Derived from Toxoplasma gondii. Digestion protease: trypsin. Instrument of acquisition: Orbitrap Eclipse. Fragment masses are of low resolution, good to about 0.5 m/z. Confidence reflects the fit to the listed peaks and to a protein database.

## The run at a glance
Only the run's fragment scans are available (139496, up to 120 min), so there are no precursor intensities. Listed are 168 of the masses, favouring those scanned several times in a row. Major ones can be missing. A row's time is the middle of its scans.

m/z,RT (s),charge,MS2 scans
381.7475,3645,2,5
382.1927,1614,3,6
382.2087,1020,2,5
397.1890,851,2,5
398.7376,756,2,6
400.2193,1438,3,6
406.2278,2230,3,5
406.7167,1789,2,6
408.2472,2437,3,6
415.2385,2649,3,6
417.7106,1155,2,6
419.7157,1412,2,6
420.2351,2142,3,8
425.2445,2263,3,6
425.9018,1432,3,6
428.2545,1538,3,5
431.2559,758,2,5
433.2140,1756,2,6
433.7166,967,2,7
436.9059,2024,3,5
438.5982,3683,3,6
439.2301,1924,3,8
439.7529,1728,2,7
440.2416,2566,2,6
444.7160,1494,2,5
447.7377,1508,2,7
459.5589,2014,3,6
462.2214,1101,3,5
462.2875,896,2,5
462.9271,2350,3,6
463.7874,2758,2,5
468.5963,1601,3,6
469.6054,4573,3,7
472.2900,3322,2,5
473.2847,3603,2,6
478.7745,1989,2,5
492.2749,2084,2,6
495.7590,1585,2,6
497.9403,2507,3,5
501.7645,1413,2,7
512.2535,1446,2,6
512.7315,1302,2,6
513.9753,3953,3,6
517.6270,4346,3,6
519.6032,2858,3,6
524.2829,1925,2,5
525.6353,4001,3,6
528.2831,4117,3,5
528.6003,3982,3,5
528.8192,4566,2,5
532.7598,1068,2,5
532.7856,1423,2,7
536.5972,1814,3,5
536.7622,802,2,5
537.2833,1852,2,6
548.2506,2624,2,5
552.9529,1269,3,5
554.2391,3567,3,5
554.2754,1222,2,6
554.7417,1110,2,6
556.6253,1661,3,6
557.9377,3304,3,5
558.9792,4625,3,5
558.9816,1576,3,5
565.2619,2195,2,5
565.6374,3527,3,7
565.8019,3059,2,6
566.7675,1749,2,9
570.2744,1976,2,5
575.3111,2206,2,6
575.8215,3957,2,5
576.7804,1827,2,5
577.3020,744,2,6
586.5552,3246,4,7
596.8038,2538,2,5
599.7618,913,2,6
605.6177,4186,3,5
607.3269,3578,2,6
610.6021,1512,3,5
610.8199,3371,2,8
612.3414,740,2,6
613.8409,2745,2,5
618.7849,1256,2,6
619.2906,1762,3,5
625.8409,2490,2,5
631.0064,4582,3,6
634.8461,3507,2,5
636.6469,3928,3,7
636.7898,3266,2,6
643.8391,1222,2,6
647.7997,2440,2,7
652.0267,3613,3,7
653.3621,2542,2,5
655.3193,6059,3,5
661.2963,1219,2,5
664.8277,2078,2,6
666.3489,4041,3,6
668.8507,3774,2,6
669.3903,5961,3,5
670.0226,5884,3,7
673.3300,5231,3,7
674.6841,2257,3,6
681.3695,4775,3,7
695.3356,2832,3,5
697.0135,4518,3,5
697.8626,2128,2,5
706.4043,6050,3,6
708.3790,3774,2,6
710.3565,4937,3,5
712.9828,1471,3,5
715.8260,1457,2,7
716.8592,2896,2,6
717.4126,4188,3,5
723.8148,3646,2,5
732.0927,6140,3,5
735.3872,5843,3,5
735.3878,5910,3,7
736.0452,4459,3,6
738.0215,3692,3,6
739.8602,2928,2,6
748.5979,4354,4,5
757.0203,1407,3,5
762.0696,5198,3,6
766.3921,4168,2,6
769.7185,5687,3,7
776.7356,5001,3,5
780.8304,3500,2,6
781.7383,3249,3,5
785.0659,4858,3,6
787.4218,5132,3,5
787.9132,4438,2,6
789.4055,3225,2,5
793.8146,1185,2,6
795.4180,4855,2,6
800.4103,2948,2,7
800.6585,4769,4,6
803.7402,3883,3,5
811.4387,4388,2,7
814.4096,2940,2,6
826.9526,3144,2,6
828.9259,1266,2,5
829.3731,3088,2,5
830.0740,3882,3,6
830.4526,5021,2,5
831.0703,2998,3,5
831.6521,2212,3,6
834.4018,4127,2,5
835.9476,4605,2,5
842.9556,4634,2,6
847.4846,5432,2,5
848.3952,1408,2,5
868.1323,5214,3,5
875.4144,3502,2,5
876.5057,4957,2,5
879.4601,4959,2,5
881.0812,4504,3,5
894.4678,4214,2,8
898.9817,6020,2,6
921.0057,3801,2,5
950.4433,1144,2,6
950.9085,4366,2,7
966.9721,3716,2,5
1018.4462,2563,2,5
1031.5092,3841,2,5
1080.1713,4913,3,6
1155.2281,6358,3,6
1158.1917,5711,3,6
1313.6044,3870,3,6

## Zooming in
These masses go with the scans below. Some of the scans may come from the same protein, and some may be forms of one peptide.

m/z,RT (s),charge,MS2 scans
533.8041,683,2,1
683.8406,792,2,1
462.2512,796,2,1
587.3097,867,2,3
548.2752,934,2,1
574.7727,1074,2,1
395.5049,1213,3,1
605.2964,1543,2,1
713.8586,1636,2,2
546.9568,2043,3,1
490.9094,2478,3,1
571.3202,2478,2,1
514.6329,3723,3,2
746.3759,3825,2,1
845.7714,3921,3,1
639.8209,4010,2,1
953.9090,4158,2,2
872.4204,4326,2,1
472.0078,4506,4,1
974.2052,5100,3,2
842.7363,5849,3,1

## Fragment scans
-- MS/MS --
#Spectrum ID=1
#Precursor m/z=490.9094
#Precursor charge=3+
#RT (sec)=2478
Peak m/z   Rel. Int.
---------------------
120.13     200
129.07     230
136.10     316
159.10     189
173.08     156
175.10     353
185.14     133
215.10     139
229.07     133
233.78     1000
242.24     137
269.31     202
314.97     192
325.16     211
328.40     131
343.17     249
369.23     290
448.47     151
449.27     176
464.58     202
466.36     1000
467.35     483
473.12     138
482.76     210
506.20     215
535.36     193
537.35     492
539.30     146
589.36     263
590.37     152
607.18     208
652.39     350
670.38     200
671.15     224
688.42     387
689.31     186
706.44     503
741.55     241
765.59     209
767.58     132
Fragment matches: none
Proposed sequence: unassigned

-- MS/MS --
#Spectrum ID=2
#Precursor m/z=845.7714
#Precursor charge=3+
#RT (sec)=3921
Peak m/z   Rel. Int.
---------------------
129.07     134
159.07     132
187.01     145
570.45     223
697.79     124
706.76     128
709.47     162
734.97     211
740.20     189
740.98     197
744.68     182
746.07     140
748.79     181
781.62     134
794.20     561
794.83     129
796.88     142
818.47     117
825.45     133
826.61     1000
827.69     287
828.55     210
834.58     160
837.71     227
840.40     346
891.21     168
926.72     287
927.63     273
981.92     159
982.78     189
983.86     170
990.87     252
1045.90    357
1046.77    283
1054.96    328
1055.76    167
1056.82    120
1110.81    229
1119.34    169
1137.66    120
Fragment matches:
y5: 570.45
y14^2+: 826.61
y15^2+: 891.21
y16^2+: 926.72
y17^2+: 990.87
y18^2+: 1054.96
y19^3+: 746.07
b2: 187.01
a2: 159.07
y18-18^2+ or y18-17^2+: 1045.90
Proposed sequence: DALQQQAQELHAEKEVFPGLQR, 90%

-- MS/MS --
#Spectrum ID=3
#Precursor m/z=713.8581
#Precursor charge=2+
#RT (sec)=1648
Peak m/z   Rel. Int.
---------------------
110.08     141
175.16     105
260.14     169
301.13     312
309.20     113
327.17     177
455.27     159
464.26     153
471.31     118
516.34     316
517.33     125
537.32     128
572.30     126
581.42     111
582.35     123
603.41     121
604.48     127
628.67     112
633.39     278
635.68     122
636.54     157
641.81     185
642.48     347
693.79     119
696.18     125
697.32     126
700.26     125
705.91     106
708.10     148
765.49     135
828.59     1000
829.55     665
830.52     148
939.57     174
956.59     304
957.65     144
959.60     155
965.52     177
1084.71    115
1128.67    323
Fragment matches:
y1: 175.16
y4: 516.34
y5: 603.41
y7: 828.59
y8: 956.59
y9: 1084.71
y11^2+: 641.81
b5: 471.31
b7: 696.18
y8-17: 939.57
b6-18: 581.42
b6-17: 582.35
y4 iso1: 517.33
y7 iso1: 829.55
y8 iso1: 957.65
Proposed sequence: GSPTQQPQSPPFR, 99%

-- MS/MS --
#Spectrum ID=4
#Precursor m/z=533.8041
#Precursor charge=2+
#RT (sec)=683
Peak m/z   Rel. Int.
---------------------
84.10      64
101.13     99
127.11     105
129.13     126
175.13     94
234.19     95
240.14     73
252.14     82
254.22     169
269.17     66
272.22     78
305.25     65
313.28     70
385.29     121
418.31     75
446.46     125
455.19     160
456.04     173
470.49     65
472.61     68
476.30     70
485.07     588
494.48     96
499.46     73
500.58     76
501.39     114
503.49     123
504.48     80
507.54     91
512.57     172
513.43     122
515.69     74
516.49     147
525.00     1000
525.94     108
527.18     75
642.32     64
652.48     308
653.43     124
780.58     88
Fragment matches:
y2: 234.19
y3: 305.25
y4: 418.31
y6: 652.48
y7: 780.58
y8^2+: 455.19
b5: 512.57
y1-18: 129.13
b3-18: 269.17
b5-18: 494.48
precursor-18^2+: 525.00
y6 iso1: 653.43
Proposed sequence: GTQKPHLASK, 99%

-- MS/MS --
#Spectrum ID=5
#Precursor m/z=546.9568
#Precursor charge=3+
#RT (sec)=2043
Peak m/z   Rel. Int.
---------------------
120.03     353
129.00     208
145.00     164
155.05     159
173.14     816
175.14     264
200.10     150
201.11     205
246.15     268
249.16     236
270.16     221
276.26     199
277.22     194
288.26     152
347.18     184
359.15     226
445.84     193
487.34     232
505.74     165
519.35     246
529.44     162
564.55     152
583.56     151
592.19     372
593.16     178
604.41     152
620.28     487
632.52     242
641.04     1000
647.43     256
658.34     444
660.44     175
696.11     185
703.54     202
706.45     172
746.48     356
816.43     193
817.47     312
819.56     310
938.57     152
Fragment matches:
y1: 175.14
y2: 288.26
y4: 487.34
y8: 938.57
y9^2+: 505.74
y11^2+: 592.19
b2: 201.11
a2: 173.14
b3-18 or y2-18: 270.16
b4 or y3: 359.15
y12^2+ or b13^2+: 641.04
Proposed sequence: SLSAPSSASNLHQALR, 99%

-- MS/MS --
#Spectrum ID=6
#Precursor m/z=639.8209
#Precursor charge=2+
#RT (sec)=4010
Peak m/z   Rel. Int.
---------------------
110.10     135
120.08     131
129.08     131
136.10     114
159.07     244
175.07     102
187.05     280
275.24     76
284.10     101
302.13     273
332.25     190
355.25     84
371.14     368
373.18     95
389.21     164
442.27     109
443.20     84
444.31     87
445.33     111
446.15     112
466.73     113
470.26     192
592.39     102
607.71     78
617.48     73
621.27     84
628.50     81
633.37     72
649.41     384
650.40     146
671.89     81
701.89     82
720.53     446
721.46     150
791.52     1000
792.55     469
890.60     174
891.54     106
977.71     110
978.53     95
Fragment matches:
y3: 275.24
y4: 332.25
y5: 445.33
y6: 592.39
y7: 649.41
y8: 720.53
y9: 791.52
y10: 890.60
y11: 977.71
b2: 187.05
b3: 302.13
b4: 389.21
y1-18: 129.08
b3-18: 284.10
b4-18: 371.14
b5-18: 470.26
a2: 159.07
imm(F): 120.08
y7 iso1: 650.40
y8 iso1: 721.46
y9 iso1: 792.55
y10 iso1: 891.54
Proposed sequence: DADSVAAGFLGGAK, 99%

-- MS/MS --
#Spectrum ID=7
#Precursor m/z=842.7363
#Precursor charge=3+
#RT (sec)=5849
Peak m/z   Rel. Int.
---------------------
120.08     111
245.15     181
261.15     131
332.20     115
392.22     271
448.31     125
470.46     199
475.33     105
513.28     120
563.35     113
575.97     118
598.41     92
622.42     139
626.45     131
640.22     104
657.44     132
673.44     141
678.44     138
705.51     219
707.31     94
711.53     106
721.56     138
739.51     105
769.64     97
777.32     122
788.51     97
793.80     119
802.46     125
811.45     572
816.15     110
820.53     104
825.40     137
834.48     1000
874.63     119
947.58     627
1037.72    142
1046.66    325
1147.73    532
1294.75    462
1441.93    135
Fragment matches:
b2: 261.15
b3: 332.20
b6: 707.31
b7: 820.53
y14-18^2+ or y7-17: 788.51
imm(F): 120.08
Proposed sequence: M[+15.9949]LALFDLIDTNQDNTIDTEEAK, 60%; or none of these, 40%

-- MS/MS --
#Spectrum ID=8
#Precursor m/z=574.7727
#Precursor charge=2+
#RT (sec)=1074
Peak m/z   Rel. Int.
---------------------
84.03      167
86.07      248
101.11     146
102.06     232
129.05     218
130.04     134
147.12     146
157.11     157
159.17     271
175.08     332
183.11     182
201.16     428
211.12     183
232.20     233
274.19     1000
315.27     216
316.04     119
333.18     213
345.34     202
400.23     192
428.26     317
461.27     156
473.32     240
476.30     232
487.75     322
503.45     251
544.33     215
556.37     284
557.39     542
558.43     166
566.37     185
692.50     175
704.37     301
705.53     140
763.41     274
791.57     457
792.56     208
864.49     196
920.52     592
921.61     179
Fragment matches:
y1: 175.08
y2: 232.20
y3: 345.34
y4: 473.32
y5: 544.33
y6: 704.37
y7: 791.57
y8: 920.52
y1-18: 157.11
b2-18: 211.12
a1: 102.06
a2: 201.16
imm(L/I): 86.07
y6 iso1: 705.53
y7 iso1: 792.56
y8 iso1: 921.61
Proposed sequence: EVESC[+57.0215]AQLGR, 99%

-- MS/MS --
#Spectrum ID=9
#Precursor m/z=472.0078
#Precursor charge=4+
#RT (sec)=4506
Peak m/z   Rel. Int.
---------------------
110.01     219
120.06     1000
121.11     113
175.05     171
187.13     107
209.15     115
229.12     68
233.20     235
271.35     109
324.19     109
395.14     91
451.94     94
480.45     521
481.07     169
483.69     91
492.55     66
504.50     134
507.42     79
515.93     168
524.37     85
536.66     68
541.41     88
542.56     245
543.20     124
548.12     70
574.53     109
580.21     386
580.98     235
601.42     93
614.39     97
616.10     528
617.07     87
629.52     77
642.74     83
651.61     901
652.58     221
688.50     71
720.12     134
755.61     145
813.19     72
Fragment matches:
y1: 175.05
y4: 541.41
y4^2+: 271.35
y7^2+: 451.94
y8^2+: 515.93
y10^2+: 616.10
y11^2+: 651.61
y12^2+: 720.12
y12^3+: 480.45
y14^2+: 813.19
y14^3+: 542.56
b9^2+: 492.55
y4-17: 524.37
a2: 233.20
y9^2+ or y15^3+: 580.21
y6 or y13^2+: 755.61
imm(H): 110.01
imm(F): 120.06
Proposed sequence: FLDAHAAEQFLTPLRR, 99%

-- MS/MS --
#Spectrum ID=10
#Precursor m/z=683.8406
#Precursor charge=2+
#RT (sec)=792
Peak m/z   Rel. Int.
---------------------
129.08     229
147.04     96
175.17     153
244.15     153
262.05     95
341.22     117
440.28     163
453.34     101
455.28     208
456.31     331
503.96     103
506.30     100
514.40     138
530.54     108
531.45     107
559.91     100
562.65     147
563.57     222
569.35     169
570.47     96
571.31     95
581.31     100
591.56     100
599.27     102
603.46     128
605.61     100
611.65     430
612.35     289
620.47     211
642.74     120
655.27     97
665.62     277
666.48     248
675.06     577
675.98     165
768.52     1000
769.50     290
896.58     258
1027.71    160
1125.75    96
Fragment matches:
y1: 175.17
y2: 262.05
y4: 456.31
y7: 768.52
y8: 896.58
y10: 1125.75
y10^2+: 563.57
y11^2+: 611.65
b6: 599.27
y2-18: 244.15
y3-18: 341.22
b5-18: 453.34
b6-18: 581.31
precursor-18^2+: 675.06
y7 iso1: 769.50
Proposed sequence: GSPTQQPQSPPSR, 99%

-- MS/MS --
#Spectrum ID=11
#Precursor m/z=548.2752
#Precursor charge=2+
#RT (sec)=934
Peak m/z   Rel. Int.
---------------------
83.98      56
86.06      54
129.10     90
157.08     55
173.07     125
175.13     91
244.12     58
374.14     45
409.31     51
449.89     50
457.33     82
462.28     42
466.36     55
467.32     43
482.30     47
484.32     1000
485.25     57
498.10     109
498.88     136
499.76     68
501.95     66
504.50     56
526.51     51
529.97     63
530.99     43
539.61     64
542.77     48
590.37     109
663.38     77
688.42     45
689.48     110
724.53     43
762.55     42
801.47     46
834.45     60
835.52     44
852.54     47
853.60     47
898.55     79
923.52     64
Fragment matches:
y1: 175.13
y3: 374.14
y5: 590.37
y6: 689.48
y7: 852.54
y8: 923.52
y8^2+: 462.28
y9^2+: 498.10
b2: 173.07
b3: 244.12
y1-18: 157.08
y7-18: 834.45
Proposed sequence: TAAYVSEQAR, 98%

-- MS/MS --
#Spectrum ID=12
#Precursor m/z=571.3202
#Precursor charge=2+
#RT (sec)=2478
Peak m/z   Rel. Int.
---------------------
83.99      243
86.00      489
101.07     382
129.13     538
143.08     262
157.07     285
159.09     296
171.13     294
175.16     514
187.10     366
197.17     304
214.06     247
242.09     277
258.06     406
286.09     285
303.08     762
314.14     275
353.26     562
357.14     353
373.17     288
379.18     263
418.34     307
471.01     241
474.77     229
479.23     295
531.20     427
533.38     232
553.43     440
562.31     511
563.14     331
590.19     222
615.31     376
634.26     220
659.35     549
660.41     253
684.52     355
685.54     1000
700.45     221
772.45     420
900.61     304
Fragment matches:
y1: 175.16
y2: 303.08
y3: 418.34
y4: 531.20
y5: 659.35
y6: 772.45
y7: 900.61
b2: 242.09
y1-18: 157.07
y2-17: 286.09
b3-17: 353.26
a1: 101.07
a2: 214.06
precursor-18^2+: 562.31
imm(L/I): 86.00
y5 iso1: 660.41
Proposed sequence: QLQLQIDQR, 99%

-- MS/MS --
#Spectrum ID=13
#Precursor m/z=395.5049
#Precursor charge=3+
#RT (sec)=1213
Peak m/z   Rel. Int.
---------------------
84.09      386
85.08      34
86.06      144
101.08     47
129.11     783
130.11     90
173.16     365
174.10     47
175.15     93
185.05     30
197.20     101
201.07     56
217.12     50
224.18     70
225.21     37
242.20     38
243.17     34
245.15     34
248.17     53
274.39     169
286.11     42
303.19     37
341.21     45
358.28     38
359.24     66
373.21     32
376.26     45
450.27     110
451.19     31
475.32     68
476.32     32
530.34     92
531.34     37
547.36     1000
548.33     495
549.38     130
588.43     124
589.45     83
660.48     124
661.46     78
Fragment matches: none
Proposed sequence: no reliable match

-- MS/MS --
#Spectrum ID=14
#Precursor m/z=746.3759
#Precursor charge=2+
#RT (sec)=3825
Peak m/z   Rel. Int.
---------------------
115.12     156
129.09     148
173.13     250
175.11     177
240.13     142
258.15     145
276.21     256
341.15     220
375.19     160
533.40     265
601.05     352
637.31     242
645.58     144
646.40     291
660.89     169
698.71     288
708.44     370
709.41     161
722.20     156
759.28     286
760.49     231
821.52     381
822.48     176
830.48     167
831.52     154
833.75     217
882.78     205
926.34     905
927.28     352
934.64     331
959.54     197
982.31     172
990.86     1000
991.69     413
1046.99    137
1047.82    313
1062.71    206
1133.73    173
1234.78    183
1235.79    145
Fragment matches:
y1: 175.11
y3: 375.19
y5: 637.31
y6: 708.44
y7: 821.52
y8: 934.64
y9: 1062.71
y10: 1133.73
y11: 1234.78
b2: 258.15
b2-18: 240.13
b3-18: 341.15
y6 iso1: 709.41
y7 iso1: 822.48
y11 iso1: 1235.79
Proposed sequence: EQTAQLLAFDAER, 99%

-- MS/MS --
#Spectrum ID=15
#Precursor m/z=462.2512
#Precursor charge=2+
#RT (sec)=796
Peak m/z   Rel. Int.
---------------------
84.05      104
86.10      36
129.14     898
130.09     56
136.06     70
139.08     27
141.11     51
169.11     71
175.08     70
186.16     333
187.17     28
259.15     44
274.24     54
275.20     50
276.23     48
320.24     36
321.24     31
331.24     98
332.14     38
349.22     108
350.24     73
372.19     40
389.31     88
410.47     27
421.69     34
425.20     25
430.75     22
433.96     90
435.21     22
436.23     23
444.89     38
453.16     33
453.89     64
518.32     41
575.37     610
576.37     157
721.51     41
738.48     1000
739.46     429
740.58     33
Fragment matches:
y1: 175.08
y2: 276.23
y3: 389.31
y5: 575.37
y6: 738.48
y7^2+: 433.96
b2: 186.16
b3: 349.22
y2-17: 259.15
y3-17: 372.19
b2-17: 169.11
b3-18: 331.24
imm(L/I): 86.10
imm(Y): 136.06
y5 iso1: 576.37
y6 iso1: 739.46
Proposed sequence: GKYGEITR, 99%

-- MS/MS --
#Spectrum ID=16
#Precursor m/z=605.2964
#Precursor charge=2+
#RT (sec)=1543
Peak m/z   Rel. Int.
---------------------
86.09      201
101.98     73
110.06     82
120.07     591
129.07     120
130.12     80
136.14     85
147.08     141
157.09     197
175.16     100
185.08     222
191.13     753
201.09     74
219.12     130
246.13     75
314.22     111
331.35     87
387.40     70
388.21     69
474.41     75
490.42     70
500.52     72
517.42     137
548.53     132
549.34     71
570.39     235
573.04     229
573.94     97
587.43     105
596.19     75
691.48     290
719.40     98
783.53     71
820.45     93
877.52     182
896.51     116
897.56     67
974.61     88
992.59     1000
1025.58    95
Fragment matches:
y1: 147.08
y2: 246.13
y6: 783.53
y7: 896.51
y8: 1025.58
b2: 185.08
b3: 314.22
y1-18: 129.07
y4-18: 490.42
a2: 157.09
precursor-18^2+: 596.19
y7 iso1: 897.56
Proposed sequence: LAELM[+15.9949]QM[+15.9949]DVK, 99%

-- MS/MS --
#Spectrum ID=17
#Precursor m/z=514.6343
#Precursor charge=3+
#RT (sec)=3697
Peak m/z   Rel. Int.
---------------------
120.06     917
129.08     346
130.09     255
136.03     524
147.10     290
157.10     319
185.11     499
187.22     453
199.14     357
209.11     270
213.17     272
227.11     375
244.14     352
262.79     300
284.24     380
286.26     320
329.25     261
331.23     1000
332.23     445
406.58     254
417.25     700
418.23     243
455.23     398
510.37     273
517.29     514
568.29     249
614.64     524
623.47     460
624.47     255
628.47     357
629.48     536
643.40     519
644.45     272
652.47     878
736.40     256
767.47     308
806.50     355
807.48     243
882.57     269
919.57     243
Fragment matches:
y1: 147.10
y2: 284.24
y4: 510.37
y5: 623.47
b3: 417.25
b3^2+: 209.11
b5: 643.40
b6: 806.50
b7: 919.57
y7-17: 882.57
a1 or y1-18: 129.08
imm(Y): 136.03
b3 iso1: 418.23
b5 iso1: 644.45
Proposed sequence: RLM[+15.9949]PEYLLLLHK, 99%

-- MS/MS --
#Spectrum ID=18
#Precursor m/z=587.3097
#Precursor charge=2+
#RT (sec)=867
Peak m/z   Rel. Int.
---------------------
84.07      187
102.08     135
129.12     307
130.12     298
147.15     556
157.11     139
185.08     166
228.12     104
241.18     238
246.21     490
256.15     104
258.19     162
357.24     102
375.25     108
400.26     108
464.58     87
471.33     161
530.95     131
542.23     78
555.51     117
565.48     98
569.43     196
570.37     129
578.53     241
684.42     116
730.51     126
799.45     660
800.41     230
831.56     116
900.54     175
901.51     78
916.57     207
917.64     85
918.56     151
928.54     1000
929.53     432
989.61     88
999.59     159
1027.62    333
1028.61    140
Fragment matches:
y1: 147.15
y5: 471.33
y8: 730.51
y9: 831.56
y10: 918.56
y11: 989.61
b2: 185.08
b3: 256.15
b12: 1027.62
y1-18: 129.12
y3-17: 258.19
y4-17: 357.24
y10-18: 900.54
a2: 157.11
a3: 228.12
a12: 999.59
precursor-18^2+: 578.53
b12 iso1: 1028.61
Proposed sequence: SPASTSATPVAGK, 99%

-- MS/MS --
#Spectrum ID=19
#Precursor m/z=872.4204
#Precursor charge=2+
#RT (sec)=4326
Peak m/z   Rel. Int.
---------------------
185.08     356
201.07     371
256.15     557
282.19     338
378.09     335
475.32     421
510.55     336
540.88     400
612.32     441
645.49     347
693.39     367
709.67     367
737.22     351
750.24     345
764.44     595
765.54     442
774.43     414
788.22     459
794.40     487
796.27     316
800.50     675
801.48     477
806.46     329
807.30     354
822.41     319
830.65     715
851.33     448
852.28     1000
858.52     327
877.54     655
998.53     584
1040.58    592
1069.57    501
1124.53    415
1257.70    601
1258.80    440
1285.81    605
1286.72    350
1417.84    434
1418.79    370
Fragment matches:
y5: 475.32
y7: 693.39
y8: 764.44
y9: 877.54
y10: 1040.58
y12: 1257.70
y13: 1417.84
b2: 185.08
b3: 256.15
y12 iso1: 1258.80
y13 iso1: 1418.79
Proposed sequence: IAAAC[+57.0215]GC[+57.0215]YLAFAAAASR, 99%

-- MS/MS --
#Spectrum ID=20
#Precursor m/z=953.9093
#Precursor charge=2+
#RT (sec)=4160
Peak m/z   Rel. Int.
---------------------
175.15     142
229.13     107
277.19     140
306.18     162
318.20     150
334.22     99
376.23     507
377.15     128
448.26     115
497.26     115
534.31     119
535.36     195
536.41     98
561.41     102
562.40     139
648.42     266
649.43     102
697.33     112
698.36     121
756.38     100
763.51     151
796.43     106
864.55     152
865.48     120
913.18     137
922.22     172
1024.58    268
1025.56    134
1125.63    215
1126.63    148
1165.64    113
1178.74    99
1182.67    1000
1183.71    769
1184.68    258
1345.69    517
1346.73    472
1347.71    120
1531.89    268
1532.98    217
Fragment matches:
y1: 175.15
y3: 448.26
y4: 535.36
y5: 648.42
y6: 763.51
y7: 864.55
y8: 1024.58
y9: 1125.63
y10: 1182.67
y11: 1345.69
y12: 1531.89
b2: 229.13
b3: 376.23
b4: 562.40
y10-17: 1165.64
a4: 534.31
a5: 697.33
b3 iso1: 377.15
y5 iso1: 649.43
y8 iso1: 1025.56
y9 iso1: 1126.63
y10 iso1: 1183.71
y11 iso1: 1346.73
y12 iso1: 1532.98
Proposed sequence: VEM[+15.9949]WYGTC[+57.0215]TDLSC[+57.0215]IR, 99%

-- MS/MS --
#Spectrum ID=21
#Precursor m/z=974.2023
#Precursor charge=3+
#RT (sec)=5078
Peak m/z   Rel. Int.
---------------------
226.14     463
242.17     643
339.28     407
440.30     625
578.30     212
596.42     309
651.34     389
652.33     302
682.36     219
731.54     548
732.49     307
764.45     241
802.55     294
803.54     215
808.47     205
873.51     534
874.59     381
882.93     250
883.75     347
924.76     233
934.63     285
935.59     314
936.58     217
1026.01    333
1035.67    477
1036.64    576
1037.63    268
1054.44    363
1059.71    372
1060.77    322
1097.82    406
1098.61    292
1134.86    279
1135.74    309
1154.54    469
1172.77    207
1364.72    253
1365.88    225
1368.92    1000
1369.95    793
Fragment matches:
y4: 440.30
y7: 731.54
y8: 802.55
y9: 873.51
y11: 1059.71
y12: 1172.77
y14: 1368.92
y21^2+: 1026.01
y22^2+: 1054.44
y23^2+: 1097.82
y24^2+: 1154.54
b6-18: 596.42
y27^3+ or y18^2+: 882.93
b29-18^2+ or y28-18^2+: 1364.72
y7 iso1: 732.49
y9 iso1: 874.59
y14 iso1: 1369.95
Proposed sequence: SSTPQILSGPTSPSVLPVLSVAAPGHPPAR, 90%

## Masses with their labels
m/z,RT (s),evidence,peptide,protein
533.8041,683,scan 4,GTQKPHLASK,Zinc knuckle domain-containing protein (A0A125YVH5)
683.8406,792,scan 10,GSPTQQPQSPPSR,Uncharacterized protein (A0A125YSB8)
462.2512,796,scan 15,GKYGEITR,RPL9
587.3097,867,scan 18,SPASTSATPVAGK,Uncharacterized protein (S8F418)
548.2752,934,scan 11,TAAYVSEQAR,Uncharacterized protein (S8F418)
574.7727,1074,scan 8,EVESC[+57.0215]AQLGR,Uncharacterized protein (S8F418)
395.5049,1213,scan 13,not assigned,-
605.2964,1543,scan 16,LAELM[+15.9949]QM[+15.9949]DVK,TGRH88_074190
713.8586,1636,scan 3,GSPTQQPQSPPFR,Uncharacterized protein (A0A125YSB8)
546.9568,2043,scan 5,SLSAPSSASNLHQALR,Uncharacterized protein (S8F418)
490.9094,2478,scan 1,not assigned,-
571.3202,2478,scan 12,QLQLQIDQR,Uncharacterized protein (S8F418)
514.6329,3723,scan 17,RLM[+15.9949]PEYLLLLHK,Uncharacterized protein (S8F418)
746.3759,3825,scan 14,EQTAQLLAFDAER,Uncharacterized protein (S8F418)
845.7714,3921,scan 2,DALQQQAQELHAEKEVFPGLQR,Uncharacterized protein (S8F418)
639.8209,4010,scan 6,DADSVAAGFLGGAK,Uncharacterized protein (S8F418)
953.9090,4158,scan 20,VEM[+15.9949]WYGTC[+57.0215]TDLSC[+57.0215]IR,RPL9
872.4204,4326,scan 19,IAAAC[+57.0215]GC[+57.0215]YLAFAAAASR,Uncharacterized protein (S8F418)
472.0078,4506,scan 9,FLDAHAAEQFLTPLRR,Uncharacterized protein (S8F418)
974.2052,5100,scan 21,SSTPQILSGPTSPSVLPVLSVAAPGHPPAR,Uncharacterized protein (A0A125YSB8)
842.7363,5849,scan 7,M[+15.9949]LALFDLIDTNQDNTIDTEEAK (uncertain),"TGRH88_074190, if the peptide is right"

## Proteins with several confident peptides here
- Scans 2, 5, 6, 8, 9, 11, 12, 14, 17, 18 and 19: 11 peptides of Uncharacterized protein (TGME49_258970, S8F418). These scans cover residues 1401-1416, 1510-1525, 1728-1736, 1792-1804, 1944-1957, 2014-2023, 2416-2428, 2443-2452, 2468-2489, 2766-2782 and 2811-2822 of its 3039 residues.
- Scans 3, 10 and 21: 3 peptides of Uncharacterized protein (TGME49_294970, A0A125YSB8). These scans cover residues 178-207, 329-341 and 355-367 of its 659 residues.
- Scans 15 and 20: 2 peptides of Ribosomal protein RPL9 (RPL9, A0A125YRM2). These scans cover residues 29-36 and 56-70 of its 190 residues.